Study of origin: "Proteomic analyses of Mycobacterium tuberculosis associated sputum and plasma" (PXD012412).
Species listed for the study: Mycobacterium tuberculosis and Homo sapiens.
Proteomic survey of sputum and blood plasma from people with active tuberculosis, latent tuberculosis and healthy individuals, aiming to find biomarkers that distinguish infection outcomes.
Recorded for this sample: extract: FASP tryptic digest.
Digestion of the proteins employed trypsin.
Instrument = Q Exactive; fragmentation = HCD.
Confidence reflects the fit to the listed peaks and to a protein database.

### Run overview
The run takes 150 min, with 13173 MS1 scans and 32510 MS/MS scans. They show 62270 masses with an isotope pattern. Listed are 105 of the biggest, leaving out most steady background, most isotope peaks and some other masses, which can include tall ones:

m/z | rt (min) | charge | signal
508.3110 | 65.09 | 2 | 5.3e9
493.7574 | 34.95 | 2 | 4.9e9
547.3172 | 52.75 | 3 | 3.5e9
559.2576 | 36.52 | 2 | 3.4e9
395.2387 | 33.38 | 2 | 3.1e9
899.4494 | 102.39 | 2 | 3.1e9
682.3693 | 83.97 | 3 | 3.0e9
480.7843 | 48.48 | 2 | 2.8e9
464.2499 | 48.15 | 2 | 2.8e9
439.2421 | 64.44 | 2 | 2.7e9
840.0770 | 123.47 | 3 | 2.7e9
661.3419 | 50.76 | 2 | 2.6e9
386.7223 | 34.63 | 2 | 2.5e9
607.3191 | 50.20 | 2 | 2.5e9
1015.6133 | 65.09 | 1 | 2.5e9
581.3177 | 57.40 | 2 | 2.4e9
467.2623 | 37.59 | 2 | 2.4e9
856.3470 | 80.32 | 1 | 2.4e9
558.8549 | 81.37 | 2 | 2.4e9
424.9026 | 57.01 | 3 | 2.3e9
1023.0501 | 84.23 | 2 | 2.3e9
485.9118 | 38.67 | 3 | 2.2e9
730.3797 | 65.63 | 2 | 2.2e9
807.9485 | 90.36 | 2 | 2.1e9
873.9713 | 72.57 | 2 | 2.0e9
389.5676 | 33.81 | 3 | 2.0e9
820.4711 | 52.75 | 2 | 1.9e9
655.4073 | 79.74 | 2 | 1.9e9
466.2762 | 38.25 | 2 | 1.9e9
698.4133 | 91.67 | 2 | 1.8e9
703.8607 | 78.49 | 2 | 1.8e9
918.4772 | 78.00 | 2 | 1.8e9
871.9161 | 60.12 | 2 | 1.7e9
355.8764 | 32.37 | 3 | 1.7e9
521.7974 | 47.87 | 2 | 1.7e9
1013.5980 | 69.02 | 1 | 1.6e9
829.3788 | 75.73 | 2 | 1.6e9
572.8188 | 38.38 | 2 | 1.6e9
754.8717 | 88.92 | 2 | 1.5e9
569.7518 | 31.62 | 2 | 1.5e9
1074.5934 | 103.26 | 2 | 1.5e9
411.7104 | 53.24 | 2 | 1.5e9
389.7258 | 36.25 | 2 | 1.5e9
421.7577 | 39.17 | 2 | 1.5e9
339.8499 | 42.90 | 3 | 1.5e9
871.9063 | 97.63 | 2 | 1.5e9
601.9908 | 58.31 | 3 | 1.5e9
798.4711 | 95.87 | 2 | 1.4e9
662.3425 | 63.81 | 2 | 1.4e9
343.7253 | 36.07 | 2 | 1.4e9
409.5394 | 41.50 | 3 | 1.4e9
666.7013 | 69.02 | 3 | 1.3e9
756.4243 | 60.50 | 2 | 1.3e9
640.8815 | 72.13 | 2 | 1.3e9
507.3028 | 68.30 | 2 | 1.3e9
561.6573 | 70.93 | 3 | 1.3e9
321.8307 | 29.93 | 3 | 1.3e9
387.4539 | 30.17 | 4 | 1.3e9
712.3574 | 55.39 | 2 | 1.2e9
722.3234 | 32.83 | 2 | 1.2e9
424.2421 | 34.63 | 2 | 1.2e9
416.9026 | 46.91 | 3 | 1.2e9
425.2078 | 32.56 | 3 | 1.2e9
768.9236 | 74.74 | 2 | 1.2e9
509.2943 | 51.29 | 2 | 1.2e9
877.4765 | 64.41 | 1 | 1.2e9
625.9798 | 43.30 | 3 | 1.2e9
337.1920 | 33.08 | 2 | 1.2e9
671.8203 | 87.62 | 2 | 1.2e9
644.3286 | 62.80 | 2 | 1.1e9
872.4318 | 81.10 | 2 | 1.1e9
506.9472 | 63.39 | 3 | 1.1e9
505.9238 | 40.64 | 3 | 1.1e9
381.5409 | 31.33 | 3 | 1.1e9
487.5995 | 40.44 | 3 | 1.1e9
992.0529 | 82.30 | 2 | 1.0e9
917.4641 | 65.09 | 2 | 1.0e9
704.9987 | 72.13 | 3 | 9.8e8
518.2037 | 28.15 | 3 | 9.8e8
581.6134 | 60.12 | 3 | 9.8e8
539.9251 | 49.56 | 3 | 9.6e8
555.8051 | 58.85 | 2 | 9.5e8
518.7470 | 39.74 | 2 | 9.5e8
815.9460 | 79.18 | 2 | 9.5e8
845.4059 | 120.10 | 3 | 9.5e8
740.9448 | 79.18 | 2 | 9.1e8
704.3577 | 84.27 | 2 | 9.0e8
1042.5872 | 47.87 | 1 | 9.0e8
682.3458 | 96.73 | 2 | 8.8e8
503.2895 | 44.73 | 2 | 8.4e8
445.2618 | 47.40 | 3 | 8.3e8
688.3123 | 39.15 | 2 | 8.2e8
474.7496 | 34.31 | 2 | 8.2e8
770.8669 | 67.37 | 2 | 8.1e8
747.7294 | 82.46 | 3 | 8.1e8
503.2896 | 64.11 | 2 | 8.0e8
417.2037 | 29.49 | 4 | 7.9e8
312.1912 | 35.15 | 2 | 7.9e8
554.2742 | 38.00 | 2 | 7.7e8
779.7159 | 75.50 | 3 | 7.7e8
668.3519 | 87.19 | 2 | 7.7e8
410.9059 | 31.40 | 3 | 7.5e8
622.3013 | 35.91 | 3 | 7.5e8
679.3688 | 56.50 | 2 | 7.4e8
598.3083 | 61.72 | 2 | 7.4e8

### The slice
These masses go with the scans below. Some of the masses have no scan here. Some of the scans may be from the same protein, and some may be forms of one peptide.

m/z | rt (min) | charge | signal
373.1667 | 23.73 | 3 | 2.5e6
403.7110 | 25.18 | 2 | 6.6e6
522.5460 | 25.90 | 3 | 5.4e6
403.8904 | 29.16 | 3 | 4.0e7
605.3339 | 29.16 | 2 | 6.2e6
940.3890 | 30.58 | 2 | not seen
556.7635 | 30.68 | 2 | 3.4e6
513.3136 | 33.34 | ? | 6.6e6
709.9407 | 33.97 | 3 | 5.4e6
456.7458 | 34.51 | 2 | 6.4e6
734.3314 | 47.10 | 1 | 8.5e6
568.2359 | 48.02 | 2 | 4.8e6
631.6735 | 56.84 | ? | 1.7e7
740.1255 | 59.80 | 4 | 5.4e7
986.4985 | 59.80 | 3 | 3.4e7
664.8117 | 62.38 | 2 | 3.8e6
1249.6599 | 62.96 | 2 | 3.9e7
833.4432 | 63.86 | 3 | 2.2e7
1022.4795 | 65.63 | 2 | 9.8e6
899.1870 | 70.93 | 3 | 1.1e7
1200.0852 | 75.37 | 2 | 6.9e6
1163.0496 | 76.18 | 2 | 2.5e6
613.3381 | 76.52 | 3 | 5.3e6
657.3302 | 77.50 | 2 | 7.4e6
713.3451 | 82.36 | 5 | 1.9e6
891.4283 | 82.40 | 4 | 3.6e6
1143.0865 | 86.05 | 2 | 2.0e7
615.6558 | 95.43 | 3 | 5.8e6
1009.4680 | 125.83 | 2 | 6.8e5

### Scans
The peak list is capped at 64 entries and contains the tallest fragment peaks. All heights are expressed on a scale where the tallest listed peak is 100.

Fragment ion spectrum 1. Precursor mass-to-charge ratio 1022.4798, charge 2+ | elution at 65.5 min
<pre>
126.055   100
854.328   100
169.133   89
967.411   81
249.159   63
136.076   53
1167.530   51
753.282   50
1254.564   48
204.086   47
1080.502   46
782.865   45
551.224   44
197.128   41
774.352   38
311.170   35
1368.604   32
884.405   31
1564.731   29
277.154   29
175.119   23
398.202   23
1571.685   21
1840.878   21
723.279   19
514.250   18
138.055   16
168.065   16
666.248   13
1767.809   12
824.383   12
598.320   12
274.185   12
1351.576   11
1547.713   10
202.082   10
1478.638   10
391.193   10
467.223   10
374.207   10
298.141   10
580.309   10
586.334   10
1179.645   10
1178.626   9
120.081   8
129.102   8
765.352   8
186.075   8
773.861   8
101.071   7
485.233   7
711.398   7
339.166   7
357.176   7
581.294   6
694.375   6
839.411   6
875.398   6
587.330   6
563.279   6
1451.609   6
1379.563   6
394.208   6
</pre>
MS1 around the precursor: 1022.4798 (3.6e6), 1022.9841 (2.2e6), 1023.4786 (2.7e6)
Top candidate: YLPVN(+203.08)SSLLTSDC(+57.02)SER
ID confidence: moderate
Assignments:
136.08,imm Y
169.13,internal-PV-CO
175.12,y1
197.13,internal-PV
249.16,a2
277.15,b2
374.21,b3
391.19,y3
514.25,internal-PVN(+203.08)
551.22,y4
666.25,y5
753.28,y6
854.33,y7
875.40,y14-H2O²⁺
884.41,y14²⁺
967.41,y8
1080.50,y9
1167.53,y10
1254.56,y11
1571.69,y12
1767.81,y14

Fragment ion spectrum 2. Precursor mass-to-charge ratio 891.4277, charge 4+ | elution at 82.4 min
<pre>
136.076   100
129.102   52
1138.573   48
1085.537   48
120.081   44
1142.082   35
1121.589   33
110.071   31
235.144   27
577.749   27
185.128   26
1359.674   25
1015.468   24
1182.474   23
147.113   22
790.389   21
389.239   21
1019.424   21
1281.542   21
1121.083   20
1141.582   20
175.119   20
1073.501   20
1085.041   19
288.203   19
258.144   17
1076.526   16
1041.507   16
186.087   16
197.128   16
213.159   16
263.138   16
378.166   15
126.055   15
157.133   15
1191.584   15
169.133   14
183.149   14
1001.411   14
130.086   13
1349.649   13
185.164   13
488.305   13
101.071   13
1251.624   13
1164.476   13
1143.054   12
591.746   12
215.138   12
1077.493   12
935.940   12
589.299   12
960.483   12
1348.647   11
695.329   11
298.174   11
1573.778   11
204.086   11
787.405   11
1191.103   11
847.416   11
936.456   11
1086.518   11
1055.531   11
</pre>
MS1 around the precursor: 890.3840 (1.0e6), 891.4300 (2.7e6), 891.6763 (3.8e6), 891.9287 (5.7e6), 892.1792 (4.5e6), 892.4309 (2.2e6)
Top candidate: VYDLHGSC(+57.02)SYVLAQVC(+57.02)HPKPGDEDFSIVLEK
ID confidence: strong
Assignments:
101.07,imm Q
110.07,imm H
120.08,imm F
129.10,y1-H2O
130.09,y1-NH3
136.08,imm Y
147.11,y1
157.13,internal-LA-CO
185.13,internal-LA
185.16,internal-VL-CO
213.16,internal-VL
235.14,a2
258.14,y2-H2O
263.14,b2
378.17,b3
389.24,y3
488.31,y4
591.75,b10²⁺
787.41,y14²⁺
790.39,b21³⁺
847.42,y15-NH3²⁺
935.94,y16²⁺
1001.41,b9-H2O
1019.42,b9
1076.53,y19-NH3²⁺
1085.04,y19²⁺
1085.54,y19²⁺ 13C
1141.58,y20²⁺
1142.08,y20²⁺ 13C
1164.48,b10-H2O
1182.47,b10
1191.10,y21²⁺
1251.62,y11
1281.54,b11
1348.65,y12
1349.65,y12 13C

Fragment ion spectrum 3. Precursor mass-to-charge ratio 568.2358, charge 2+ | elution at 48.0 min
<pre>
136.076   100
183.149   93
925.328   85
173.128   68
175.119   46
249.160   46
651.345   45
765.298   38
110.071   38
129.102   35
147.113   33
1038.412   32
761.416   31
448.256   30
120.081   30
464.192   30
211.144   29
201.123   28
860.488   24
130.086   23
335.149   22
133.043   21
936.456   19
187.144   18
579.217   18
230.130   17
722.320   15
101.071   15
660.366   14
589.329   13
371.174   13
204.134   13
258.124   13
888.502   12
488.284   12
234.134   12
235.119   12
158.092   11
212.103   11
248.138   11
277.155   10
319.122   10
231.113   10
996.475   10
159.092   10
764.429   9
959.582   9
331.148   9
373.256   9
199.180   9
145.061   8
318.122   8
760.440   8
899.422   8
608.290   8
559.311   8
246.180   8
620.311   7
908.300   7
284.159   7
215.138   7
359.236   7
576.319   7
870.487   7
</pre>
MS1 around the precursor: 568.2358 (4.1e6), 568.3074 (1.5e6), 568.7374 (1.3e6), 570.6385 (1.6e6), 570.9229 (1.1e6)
Top candidate: PLC(+57.02)WDEC(+57.02)R
ID confidence: very strong
Assignments:
133.04,imm C(cam)
158.09,y1-NH3
159.09,imm W
175.12,y1
183.15,a2
211.14,b2
318.12,y2-NH3
335.15,y2
371.17,b3
464.19,y3
579.22,y4
765.30,y5
908.30,y6-NH3
925.33,y6
1038.41,y7

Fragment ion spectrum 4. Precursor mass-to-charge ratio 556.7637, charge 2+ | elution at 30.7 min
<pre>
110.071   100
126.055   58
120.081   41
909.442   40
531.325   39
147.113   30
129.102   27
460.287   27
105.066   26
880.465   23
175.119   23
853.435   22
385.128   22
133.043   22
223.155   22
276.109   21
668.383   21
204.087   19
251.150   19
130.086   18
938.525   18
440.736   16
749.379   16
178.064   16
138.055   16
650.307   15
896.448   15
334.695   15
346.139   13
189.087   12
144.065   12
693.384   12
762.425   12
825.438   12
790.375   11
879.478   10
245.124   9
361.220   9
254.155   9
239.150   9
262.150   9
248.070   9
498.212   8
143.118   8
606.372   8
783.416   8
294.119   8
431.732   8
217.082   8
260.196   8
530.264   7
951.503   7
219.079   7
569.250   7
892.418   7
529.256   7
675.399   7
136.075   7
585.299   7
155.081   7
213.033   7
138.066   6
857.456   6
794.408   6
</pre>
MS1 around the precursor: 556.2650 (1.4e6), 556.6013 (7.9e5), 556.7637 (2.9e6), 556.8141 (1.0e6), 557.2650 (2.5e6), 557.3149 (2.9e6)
Top candidate: DTFVN(+203.08)ASR
ID confidence: moderate
Assignments:
120.08,imm F
175.12,y1
189.09,a2
217.08,b2
245.12,y2-NH3
262.15,y2
346.14,b3-H2O
650.31,y4
749.38,y5
896.45,y6

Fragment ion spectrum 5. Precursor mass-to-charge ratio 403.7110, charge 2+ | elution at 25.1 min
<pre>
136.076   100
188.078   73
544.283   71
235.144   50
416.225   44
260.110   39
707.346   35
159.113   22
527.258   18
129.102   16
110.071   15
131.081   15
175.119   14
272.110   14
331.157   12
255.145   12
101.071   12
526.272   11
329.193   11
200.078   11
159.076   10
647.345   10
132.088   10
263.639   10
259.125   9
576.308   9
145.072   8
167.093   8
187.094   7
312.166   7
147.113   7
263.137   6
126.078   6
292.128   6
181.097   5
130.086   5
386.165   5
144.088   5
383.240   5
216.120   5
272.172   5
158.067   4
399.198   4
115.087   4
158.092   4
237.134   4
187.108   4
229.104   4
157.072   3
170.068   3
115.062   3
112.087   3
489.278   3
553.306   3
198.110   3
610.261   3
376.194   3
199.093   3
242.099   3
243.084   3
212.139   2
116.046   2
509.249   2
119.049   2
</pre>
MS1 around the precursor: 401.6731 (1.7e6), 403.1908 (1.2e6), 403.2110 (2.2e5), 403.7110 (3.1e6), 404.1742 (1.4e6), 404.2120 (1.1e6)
Top candidate: VYQSGPR
ID confidence: very strong
Assignments:
101.07,imm Q
112.09,imm R-NH3
136.08,imm Y
158.09,y1-NH3
175.12,y1
235.14,a2
255.15,y2-NH3
263.14,b2
263.64,y5-H2O²⁺
272.17,y2
292.13,internal-YQ
312.17,y3-NH3
329.19,y3
399.20,y4-NH3
416.23,y4
526.27,y5-H2O
527.26,y5-NH3
544.28,y5
707.35,y6

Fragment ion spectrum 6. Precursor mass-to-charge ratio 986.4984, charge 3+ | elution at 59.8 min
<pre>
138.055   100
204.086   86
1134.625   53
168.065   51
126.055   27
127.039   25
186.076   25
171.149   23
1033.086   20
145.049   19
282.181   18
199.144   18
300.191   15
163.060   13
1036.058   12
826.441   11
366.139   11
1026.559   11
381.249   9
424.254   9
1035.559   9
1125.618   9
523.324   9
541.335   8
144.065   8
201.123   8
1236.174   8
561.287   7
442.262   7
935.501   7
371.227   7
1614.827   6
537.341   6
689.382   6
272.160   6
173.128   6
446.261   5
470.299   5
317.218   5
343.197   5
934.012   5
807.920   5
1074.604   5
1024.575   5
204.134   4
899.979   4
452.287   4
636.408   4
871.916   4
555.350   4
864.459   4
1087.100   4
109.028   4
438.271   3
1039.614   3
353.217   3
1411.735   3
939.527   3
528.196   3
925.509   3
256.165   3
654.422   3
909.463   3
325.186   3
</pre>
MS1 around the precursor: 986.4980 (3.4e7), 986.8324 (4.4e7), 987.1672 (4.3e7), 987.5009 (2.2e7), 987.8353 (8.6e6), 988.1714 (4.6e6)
Top candidate: VVTVAALGTN(+892.32)ISIHKDEIGK
ID confidence: strong
Assignments:
138.06,oxonium HexNAc fragment
144.07,oxonium HexNAc fragment
168.07,oxonium HexNAc-2H2O
171.15,a2
173.13,internal-VT-CO
186.08,oxonium HexNAc-H2O
199.14,b2
201.12,internal-VT
204.09,oxonium HexNAc
204.13,y2
256.17,internal-AAL
272.16,internal-TVA
282.18,b3-H2O
300.19,b3
317.22,y3
343.20,internal-TVAA
366.14,oxonium HexHexNAc
371.23,internal-VTVA
381.25,b4-H2O
446.26,y4
452.29,b5-H2O
470.30,b5
523.32,b6-H2O
528.20,oxonium Hex2HexNAc
541.34,b6
561.29,y5
636.41,b7-H2O
654.42,b7
689.38,y6
826.44,y7
925.51,y18-NH3²⁺
934.01,y18²⁺
939.53,y8
1026.56,y9
1033.09,Y0²⁺
1039.61,b11
1134.63,Y1²⁺
1236.17,Y2²⁺

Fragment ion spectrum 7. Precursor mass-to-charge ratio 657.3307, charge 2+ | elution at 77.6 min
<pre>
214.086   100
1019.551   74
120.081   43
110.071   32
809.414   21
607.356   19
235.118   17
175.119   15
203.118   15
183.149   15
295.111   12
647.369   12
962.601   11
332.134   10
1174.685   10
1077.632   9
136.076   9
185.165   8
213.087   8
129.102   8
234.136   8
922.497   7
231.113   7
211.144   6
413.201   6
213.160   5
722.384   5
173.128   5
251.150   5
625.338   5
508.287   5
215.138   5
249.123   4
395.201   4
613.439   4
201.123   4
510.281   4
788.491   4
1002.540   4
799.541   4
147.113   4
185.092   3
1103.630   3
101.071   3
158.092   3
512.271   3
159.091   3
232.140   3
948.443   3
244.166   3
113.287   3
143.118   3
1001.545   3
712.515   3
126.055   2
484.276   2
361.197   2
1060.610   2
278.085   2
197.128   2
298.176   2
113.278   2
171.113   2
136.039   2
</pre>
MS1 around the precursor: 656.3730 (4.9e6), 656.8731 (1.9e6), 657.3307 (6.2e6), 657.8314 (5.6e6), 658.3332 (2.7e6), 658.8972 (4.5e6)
Top candidate: FM(+15.99)PLSDVLYGR
ID confidence: very strong
Assignments:
120.08,imm F
136.08,imm Y
158.09,y1-NH3
175.12,y1
231.11,b2-CH4SO
232.14,y2
295.11,b2
298.18,internal-PLS
395.20,y3
413.20,internal-PLSD
508.29,y4
510.28,y9²⁺
512.27,internal-PLSDV
607.36,y5
722.38,y6
809.41,y7
922.50,y8
1001.55,y9-H2O
1019.55,y9

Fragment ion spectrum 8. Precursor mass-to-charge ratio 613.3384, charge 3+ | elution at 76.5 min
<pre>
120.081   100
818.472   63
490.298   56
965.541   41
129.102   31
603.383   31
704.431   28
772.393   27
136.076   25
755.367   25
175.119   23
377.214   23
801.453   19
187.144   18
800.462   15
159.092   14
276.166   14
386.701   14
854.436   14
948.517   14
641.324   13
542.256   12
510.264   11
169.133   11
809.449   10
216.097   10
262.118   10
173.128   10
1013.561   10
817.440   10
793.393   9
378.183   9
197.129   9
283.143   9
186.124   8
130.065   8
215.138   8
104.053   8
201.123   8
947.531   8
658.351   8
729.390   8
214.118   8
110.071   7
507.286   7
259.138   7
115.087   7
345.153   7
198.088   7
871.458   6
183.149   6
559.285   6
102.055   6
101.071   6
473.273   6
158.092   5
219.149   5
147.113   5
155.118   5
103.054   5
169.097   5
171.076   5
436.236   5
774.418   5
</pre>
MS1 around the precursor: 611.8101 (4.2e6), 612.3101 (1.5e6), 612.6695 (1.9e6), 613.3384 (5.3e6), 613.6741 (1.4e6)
Top candidate: none found

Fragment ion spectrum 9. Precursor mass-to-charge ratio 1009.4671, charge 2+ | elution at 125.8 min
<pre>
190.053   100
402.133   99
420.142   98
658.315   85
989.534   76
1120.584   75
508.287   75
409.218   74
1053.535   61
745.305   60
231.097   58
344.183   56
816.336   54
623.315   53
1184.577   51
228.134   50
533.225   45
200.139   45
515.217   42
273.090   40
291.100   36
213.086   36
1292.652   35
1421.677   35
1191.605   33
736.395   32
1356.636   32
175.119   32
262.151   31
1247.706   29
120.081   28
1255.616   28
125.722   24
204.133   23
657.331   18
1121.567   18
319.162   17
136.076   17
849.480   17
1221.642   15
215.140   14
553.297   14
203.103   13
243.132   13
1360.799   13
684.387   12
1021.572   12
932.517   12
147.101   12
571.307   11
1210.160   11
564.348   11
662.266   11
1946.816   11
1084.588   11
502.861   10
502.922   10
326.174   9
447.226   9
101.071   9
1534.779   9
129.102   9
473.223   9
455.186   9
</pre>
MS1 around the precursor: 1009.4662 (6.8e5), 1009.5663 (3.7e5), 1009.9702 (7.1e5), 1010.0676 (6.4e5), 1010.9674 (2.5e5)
Top candidate: (+42.01)-M(+15.99)TELETAMGM(+15.99)IIDVFSR
ID confidence: very strong
Assignments:
120.08,imm F
175.12,y1
190.05,b1
203.10,internal-TE-CO
213.09,internal-TE-H2O
215.14,internal-EL-CO
231.10,internal-TE
243.13,internal-EL
262.15,y2
273.09,b2-H2O
291.10,b2
344.18,internal-TEL
402.13,b3-H2O
409.22,y3
420.14,b3
473.22,internal-TELE
508.29,y4
515.22,b4-H2O
533.23,b4
623.32,y5
662.27,b5
736.40,y6
745.31,b6-H2O
816.34,b7-H2O
849.48,y7
932.52,y8-CH4SO
989.53,y9-CH4SO
1053.54,y9
1120.58,y10-CH4SO
1184.58,y10
1255.62,y11

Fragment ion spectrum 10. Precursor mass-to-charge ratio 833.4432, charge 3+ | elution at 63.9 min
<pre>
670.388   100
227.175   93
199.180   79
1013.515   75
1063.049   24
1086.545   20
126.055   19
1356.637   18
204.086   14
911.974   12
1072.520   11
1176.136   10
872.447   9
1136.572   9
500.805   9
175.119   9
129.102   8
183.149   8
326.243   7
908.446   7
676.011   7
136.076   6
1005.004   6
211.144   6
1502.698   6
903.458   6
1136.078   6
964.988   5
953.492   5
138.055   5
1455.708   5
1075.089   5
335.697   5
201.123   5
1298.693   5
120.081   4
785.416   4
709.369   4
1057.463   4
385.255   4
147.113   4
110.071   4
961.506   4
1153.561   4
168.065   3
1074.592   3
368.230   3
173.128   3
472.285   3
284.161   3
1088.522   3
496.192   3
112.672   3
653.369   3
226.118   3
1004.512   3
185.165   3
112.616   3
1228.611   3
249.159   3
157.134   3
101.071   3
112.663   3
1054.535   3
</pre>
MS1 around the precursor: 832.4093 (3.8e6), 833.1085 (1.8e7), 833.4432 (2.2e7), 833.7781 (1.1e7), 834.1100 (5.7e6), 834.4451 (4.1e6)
Top candidate: not identified

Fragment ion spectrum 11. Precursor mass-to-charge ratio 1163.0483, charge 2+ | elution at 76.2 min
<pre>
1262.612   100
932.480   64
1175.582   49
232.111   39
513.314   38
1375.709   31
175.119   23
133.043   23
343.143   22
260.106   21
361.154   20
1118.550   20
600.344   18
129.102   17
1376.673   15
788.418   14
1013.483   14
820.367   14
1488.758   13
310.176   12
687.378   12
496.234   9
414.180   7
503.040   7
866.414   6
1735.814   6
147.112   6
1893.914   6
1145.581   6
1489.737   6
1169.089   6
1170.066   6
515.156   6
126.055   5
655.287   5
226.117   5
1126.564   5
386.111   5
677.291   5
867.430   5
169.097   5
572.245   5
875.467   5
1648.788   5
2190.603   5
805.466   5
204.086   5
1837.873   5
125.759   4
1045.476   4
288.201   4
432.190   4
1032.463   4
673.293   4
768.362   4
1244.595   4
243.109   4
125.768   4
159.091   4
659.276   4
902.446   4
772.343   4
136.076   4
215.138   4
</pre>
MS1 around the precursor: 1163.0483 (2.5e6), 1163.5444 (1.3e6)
Top candidate: C(+57.02)VTAGTSC(+57.02)LISGWGSTSSPQLR
ID confidence: very strong
Assignments:
133.04,a1
159.09,imm W
175.12,y1
226.12,internal-PQ
232.11,a2
260.11,b2
288.20,y2
343.14,b3-H2O
361.15,b3
414.18,b4-H2O
432.19,b4
513.31,y4
572.25,b6-H2O
600.34,y5
659.28,b7-H2O
677.29,b7
687.38,y6
788.42,y7
875.47,y8
932.48,y9
1045.48,b10-H2O
1118.55,y10
1175.58,y11
1244.60,y12-H2O
1262.61,y12
1375.71,y13
1488.76,y14
1648.79,y15
1893.91,y18

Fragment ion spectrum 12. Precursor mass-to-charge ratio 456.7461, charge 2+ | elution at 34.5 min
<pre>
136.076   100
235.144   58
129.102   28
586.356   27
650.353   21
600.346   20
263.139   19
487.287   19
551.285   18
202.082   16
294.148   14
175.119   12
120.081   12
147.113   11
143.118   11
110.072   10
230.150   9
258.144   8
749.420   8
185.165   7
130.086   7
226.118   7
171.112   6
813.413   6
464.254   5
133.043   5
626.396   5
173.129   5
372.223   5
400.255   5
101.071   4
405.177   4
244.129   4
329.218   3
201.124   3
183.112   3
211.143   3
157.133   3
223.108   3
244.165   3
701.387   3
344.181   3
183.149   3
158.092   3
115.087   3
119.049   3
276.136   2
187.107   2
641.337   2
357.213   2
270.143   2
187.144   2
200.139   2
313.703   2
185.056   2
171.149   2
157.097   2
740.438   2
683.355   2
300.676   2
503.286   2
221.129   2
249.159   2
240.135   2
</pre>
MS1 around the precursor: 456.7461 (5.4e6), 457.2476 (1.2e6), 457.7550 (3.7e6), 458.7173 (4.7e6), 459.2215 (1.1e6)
Top candidate: VYVSGLM(+15.99)K
ID confidence: very strong
Assignments:
129.10,y1-H2O
130.09,y1-NH3
136.08,imm Y
143.12,internal-GL-CO
147.11,y1
171.11,internal-GL
187.11,internal-VS
226.12,internal-VSG-H2O
230.15,y2-CH4SO
235.14,a2
240.14,internal-SGL-H2O
244.13,internal-VSG
258.14,internal-SGL
263.14,b2
276.14,y2-H2O
294.15,y2
357.21,internal-VSGL
400.26,y4-CH4SO
405.18,internal-SGLM(+15.99)
464.25,y4
487.29,y5-CH4SO
551.29,y5
586.36,y6-CH4SO
650.35,y6
749.42,y7-CH4SO
813.41,y7

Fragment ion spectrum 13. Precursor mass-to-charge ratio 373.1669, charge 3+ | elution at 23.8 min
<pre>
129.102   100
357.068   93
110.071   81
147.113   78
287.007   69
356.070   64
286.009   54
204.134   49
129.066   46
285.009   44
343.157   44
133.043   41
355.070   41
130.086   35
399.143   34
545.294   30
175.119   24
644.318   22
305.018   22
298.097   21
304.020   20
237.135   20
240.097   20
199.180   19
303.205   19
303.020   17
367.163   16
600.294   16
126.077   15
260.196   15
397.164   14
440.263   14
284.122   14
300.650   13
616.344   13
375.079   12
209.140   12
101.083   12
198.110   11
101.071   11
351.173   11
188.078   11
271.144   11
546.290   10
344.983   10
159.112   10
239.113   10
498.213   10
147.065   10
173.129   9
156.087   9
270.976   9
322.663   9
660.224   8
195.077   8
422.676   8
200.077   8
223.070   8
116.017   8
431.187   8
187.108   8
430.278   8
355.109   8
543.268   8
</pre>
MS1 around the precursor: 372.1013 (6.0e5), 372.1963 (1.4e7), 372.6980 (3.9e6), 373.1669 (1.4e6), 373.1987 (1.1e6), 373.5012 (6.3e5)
Top candidate: QQC(+57.02)TC(+57.02)HVGK
ID confidence: very strong
Assignments:
101.07,a1
110.07,imm H
129.10,y1-H2O
130.09,y1-NH3
133.04,imm C(cam)
147.11,y1
187.11,y2-NH3
204.13,y2
239.11,b2-H2O
240.10,b2-NH3
300.65,y5²⁺
303.21,y3
351.17,y6²⁺
367.16,prec-H2O³⁺
397.16,internal-C(+57.02)HV
399.14,b3-H2O
422.68,y7-NH3²⁺
431.19,y7²⁺
440.26,y4
498.21,internal-TC(+57.02)HV
600.29,y5
660.22,b5-H2O

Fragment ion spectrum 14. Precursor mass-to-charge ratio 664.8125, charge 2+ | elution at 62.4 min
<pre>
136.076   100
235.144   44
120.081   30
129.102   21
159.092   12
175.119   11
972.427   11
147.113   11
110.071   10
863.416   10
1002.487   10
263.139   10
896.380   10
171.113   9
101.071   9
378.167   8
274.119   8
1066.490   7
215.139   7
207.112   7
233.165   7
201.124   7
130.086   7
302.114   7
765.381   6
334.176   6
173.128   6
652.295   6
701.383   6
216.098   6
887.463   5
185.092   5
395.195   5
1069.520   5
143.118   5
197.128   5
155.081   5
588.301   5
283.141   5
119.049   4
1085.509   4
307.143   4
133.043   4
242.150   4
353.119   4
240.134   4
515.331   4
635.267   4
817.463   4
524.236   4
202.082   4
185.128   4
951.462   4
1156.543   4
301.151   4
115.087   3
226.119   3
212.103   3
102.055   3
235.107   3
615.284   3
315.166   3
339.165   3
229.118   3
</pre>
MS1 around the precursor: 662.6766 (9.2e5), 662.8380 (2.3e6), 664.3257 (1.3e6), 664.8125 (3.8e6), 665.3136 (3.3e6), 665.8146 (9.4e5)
Top candidate: YVDWIQETM(+15.99)K
ID confidence: very strong
Assignments:
101.07,imm Q
102.06,imm E
129.10,y1-H2O
130.09,y1-NH3
136.08,imm Y
147.11,y1
159.09,imm W
235.14,a2
242.15,internal-IQ
263.14,b2
274.12,internal-DW-CO
302.11,internal-DW
378.17,b3
395.20,y3
524.24,y4
588.30,y5-CH4SO
635.27,y5-NH3
652.30,y5
701.38,y6-CH4SO
765.38,y6
887.46,y7-CH4SO
951.46,y7
1002.49,y8-CH4SO
1066.49,y8

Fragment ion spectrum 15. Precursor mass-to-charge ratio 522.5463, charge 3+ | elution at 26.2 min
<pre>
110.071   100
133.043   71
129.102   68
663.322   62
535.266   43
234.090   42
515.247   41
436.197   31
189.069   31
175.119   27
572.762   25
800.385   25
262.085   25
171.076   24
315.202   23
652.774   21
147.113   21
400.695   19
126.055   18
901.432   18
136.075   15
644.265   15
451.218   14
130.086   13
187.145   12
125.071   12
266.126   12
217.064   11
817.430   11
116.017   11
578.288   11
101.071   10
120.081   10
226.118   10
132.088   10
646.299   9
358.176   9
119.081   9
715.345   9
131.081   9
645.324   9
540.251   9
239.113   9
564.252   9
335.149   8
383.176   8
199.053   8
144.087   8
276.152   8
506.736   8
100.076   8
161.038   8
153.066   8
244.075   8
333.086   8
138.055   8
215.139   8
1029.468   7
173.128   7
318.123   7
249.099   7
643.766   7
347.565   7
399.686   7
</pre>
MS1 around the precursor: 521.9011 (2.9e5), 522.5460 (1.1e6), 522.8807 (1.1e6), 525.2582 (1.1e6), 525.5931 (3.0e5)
Top candidate: C(+57.02)TC(+57.02)N(+0.98)GATHQVTC(+57.02)R
ID confidence: very strong
Assignments:
101.07,imm Q
110.07,imm H
133.04,a1
175.12,y1
234.09,a2
239.11,internal-TH
244.08,b2-H2O
262.09,b2
266.13,internal-HQ
318.12,y2-NH3
333.09,internal-C(+57.02)N(+0.98)G
335.15,y2
400.70,y6²⁺
436.20,y3
451.22,y7²⁺
506.74,y9-NH3²⁺
515.25,y9²⁺
535.27,y4
564.25,y10-NH3²⁺
572.76,y10²⁺
643.77,y11-H2O²⁺
644.27,y11-NH3²⁺
646.30,y5-NH3
652.77,y11²⁺
663.32,y5
800.39,y6
901.43,y7

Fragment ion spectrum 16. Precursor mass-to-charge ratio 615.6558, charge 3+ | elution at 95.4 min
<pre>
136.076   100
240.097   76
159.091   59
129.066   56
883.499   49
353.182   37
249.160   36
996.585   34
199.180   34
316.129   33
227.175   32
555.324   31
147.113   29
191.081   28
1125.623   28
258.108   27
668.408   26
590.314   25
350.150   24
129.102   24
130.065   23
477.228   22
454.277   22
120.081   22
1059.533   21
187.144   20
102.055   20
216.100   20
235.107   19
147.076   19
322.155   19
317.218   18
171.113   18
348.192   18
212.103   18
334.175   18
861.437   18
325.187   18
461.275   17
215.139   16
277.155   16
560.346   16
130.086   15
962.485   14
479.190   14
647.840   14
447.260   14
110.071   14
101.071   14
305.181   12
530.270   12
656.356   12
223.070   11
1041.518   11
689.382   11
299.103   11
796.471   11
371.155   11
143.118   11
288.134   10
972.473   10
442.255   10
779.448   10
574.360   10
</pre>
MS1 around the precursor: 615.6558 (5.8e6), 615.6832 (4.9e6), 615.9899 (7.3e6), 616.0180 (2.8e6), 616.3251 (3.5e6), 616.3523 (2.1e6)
Top candidate: EQLYWELSQLTHGIK
ID confidence: very strong
Assignments:
101.07,imm Q
102.06,a1
110.07,imm H
129.10,y1-H2O
130.09,y1-NH3
136.08,imm Y
143.12,internal-GI-CO
147.11,y1
159.09,imm W
171.11,internal-GI
187.14,internal-LT-CO
215.14,internal-LT
240.10,b2-H2O
249.16,internal-LY-CO
258.11,b2
277.16,internal-LY
288.13,internal-WE-CO
316.13,internal-WE
317.22,y3
322.16,internal-YW-CO
350.15,internal-YW
353.18,b3-H2O
442.26,y8²⁺
454.28,y4
479.19,internal-YWE
555.32,y5
647.84,y11-NH3²⁺
656.36,y11²⁺
668.41,y6
779.45,y7-NH3
796.47,y7
883.50,y8
996.59,y9
1125.62,y10

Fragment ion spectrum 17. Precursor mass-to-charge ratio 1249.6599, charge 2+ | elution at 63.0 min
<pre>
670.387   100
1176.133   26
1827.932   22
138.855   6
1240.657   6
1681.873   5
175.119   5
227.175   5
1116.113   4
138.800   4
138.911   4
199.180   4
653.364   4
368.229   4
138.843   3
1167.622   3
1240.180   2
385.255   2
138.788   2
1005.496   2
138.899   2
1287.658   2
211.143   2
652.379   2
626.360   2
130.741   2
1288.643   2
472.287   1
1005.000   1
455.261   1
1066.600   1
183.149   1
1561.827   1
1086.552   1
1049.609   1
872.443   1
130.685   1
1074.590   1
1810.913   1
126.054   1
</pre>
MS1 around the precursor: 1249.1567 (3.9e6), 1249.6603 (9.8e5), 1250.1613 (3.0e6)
Top candidate: GVSGVDLYRSHIPLAFDPTSIPR via the M+1 peak
ID confidence: weak
Assignments:
175.12,y1
183.15,internal-IP-CO
211.14,internal-IP
368.23,y3-NH3
385.26,y3
455.26,y4-NH3
472.29,y4
652.38,y6-H2O
653.36,y6-NH3
670.39,y6
1005.00,b19-NH3²⁺
1005.50,b19-NH3²⁺ 13C
1240.66,prec-NH3²⁺
1810.91,b17-NH3
1827.93,b17

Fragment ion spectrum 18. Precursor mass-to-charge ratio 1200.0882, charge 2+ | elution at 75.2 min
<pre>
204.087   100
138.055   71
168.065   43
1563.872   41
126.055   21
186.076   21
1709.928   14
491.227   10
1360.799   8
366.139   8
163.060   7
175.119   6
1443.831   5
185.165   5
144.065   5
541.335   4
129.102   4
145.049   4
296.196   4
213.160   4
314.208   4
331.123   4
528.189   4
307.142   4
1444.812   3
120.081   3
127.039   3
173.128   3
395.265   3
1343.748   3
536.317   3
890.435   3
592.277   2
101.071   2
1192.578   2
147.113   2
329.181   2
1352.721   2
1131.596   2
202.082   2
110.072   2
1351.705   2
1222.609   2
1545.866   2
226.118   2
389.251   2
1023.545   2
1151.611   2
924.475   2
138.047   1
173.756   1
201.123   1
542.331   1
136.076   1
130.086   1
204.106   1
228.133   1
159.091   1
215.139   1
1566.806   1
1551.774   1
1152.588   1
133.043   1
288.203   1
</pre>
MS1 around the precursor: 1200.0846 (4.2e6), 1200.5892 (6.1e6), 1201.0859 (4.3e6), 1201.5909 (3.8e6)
Top candidate: VITVQVAN(+1038.38)FTLR
ID confidence: strong
Assignments:
101.07,imm Q
120.08,imm F
138.06,oxonium HexNAc fragment
144.07,oxonium HexNAc fragment
168.07,oxonium HexNAc-2H2O
173.13,internal-TV-CO
175.12,y1
185.17,a2
186.08,oxonium HexNAc-H2O
201.12,internal-TV
204.09,oxonium HexNAc
213.16,b2
215.14,internal-IT
228.13,internal-VQ
288.20,y2
296.20,b3-H2O
314.21,b3
329.18,internal-TVQ
366.14,oxonium HexHexNAc
389.25,y3
395.27,b4-H2O
528.19,oxonium Hex2HexNAc
536.32,y4
541.34,b5
1360.80,Y0
1563.87,Y1
1709.93,Y1+Fuc

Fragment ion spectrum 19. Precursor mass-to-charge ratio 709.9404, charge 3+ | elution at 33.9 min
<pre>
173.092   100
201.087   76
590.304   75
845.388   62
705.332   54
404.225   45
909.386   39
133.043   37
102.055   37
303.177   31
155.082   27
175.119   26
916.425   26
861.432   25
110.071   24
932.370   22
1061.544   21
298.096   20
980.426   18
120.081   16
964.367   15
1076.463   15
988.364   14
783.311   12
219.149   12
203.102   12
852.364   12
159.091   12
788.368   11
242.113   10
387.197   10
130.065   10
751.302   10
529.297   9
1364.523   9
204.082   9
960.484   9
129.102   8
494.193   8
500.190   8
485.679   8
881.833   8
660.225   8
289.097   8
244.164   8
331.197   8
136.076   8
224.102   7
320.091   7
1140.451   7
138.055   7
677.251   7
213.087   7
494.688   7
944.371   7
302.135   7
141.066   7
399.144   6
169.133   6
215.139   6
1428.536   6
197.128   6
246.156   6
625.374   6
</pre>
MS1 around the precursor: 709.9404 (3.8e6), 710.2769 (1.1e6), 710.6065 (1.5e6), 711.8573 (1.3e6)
Top candidate: AETTC(+57.02)HC(+57.02)QC(+57.02)AGM(+15.99)DWTGAR
ID confidence: very strong
Assignments:
102.06,imm E
110.07,imm H
133.04,imm C(cam)
159.09,imm W
173.09,a2
175.12,y1
201.09,b2
203.10,internal-TT
246.16,y2
289.10,internal-C(+57.02)Q
298.10,internal-C(+57.02)H
302.14,b3
303.18,y3
320.09,internal-GM(+15.99)D
387.20,y4-NH3
399.14,internal-TC(+57.02)H
404.23,y4
485.68,b8-H2O²⁺
494.69,b8²⁺
500.19,internal-TTC(+57.02)H
590.30,y5
705.33,y6
751.30,y13-CH4SO²⁺
783.31,y13²⁺
788.37,y7-CH4SO
845.39,y8-CH4SO
852.36,y7
909.39,y8
916.43,y9-CH4SO
932.37,y16-CH4SO²⁺
964.37,y16²⁺
980.43,y9
988.36,b8
1076.46,y10-CH4SO
1140.45,y10
1428.54,y12

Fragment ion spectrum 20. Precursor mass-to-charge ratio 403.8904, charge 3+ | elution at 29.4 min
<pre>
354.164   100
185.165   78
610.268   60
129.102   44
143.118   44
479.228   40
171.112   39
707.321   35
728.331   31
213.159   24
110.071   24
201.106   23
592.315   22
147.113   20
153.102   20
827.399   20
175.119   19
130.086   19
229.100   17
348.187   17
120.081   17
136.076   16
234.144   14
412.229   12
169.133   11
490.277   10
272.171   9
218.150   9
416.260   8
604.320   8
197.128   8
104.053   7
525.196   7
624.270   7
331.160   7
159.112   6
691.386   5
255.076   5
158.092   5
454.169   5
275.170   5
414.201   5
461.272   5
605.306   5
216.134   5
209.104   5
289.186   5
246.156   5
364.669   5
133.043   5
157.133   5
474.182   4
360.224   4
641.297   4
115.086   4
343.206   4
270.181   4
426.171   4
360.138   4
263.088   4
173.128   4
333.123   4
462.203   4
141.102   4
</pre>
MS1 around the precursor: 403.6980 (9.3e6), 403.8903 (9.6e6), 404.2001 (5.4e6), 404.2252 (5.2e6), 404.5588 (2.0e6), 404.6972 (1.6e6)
Top candidate: VAVIVSNDHAGK
ID confidence: very strong
Assignments:
110.07,imm H
129.10,y1-H2O
130.09,y1-NH3
143.12,a2
147.11,y1
153.10,b2-H2O
171.11,b2
270.18,b3
275.17,y3
364.67,y7²⁺
412.23,y4
414.20,y8²⁺
454.17,internal-SNDH
624.27,y6-NH3
641.30,y6
728.33,y7
827.40,y8

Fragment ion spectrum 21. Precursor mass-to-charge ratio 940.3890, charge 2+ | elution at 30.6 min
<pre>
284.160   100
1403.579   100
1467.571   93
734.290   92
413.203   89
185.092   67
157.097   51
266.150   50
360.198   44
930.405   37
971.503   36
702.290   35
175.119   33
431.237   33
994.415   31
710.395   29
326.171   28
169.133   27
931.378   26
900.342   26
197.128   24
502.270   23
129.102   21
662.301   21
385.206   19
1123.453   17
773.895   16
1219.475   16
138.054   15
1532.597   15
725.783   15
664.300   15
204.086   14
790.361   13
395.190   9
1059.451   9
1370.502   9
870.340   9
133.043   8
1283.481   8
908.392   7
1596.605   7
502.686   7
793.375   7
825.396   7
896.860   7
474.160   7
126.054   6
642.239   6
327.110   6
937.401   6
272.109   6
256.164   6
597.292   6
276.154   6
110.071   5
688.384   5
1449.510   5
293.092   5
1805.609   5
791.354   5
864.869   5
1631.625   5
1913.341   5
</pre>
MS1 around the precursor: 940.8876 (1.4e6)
Top candidate: SPVEPSC(+57.02)EGM(+15.99)QC(+57.02)AAGQR
ID confidence: very strong
Assignments:
133.04,imm C(cam)
157.10,a2
169.13,internal-PV-CO
175.12,y1
185.09,b2
197.13,internal-PV
256.16,a3
266.15,b3-H2O
284.16,b3
326.17,internal-PVE
360.20,y3
385.21,a4
395.19,b4-H2O
413.20,b4
431.24,y4
474.16,internal-EPSC(+57.02)
502.27,y5
597.29,b6
642.24,y11²⁺
662.30,y6
702.29,y13-CH4SO²⁺
725.78,y13-NH3²⁺
734.29,y13²⁺
790.36,y7
864.87,y16-CH4SO²⁺
896.86,y16²⁺
908.39,prec-CH4SO²⁺
931.38,prec-H2O²⁺
937.40,y8
994.42,y9
1123.45,y10
1283.48,y11
1370.50,y12
1403.58,y13-CH4SO
1467.57,y13
1596.61,y14

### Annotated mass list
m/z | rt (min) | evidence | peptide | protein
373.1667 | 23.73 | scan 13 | QQC(+57.02)TC(+57.02)HVGK | FCGBP
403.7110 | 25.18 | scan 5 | VYQSGPR | FCGBP
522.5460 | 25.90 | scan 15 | C(+57.02)TC(+57.02)N(+0.98)GATHQVTC(+57.02)R | FCGBP
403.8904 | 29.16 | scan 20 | VAVIVSNDHAGK | FCGBP
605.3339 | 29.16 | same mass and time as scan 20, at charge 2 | VAVIVSNDHAGK | FCGBP
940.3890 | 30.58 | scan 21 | SPVEPSC(+57.02)EGM(+15.99)QC(+57.02)AAGQR | FCGBP
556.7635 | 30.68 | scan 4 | DTFVN(+203.08)ASR (uncertain) | SERPING1, if the peptide is right
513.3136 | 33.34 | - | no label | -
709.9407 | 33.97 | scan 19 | AETTC(+57.02)HC(+57.02)QC(+57.02)AGM(+15.99)DWTGAR | RETN
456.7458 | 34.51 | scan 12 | VYVSGLM(+15.99)K | APMAP
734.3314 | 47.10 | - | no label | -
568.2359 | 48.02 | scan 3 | PLC(+57.02)WDEC(+57.02)R | FCGBP
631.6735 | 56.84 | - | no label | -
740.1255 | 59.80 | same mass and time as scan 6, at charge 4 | VVTVAALGTN(+892.32)ISIHKDEIGK | FCGBP
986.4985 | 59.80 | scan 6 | VVTVAALGTN(+892.32)ISIHKDEIGK | FCGBP
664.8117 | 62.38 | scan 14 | YVDWIQETM(+15.99)K | KLK11
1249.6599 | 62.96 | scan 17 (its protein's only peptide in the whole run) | GVSGVDLYRSHIPLAFDPTSIPR via the M+1 peak (uncertain) | NCOR2, if the peptide is right (rests on one peptide)
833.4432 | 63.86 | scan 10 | no label | -
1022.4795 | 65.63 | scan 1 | YLPVN(+203.08)SSLLTSDC(+57.02)SER (uncertain) | FCGBP, if the peptide is right
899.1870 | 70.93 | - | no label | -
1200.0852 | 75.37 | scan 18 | VITVQVAN(+1038.38)FTLR | FCGBP
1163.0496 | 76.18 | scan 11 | C(+57.02)VTAGTSC(+57.02)LISGWGSTSSPQLR | KLK11
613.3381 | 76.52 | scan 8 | no label | -
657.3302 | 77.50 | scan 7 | FM(+15.99)PLSDVLYGR | BST1
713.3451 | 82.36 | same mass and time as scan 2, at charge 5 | VYDLHGSC(+57.02)SYVLAQVC(+57.02)HPKPGDEDFSIVLEK | FCGBP
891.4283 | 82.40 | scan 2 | VYDLHGSC(+57.02)SYVLAQVC(+57.02)HPKPGDEDFSIVLEK | FCGBP
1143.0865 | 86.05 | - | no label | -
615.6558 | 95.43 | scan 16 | EQLYWELSQLTHGIK | MUC16
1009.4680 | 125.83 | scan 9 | (+42.01)-M(+15.99)TELETAMGM(+15.99)IIDVFSR | S100P

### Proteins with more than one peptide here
- Scans 2, 3, 5, 6, 13, 15, 18, 20 and 21: 9 peptides of IgGFc-binding protein (FCGBP, Q9Y6R7). These scans cover residues 438-454, 570-576, 824-836, 1310-1321, 1734-1753, 1851-1858, 2808-2816, 4871-4901 and 5356-5367 of its 5405 residues. Scan 1 may belong here too.
- Scans 11 and 14: 2 peptides of Kallikrein-11 (KLK11, Q9UBX7). These scans cover residues 167-188 and 271-280 of its 282 residues.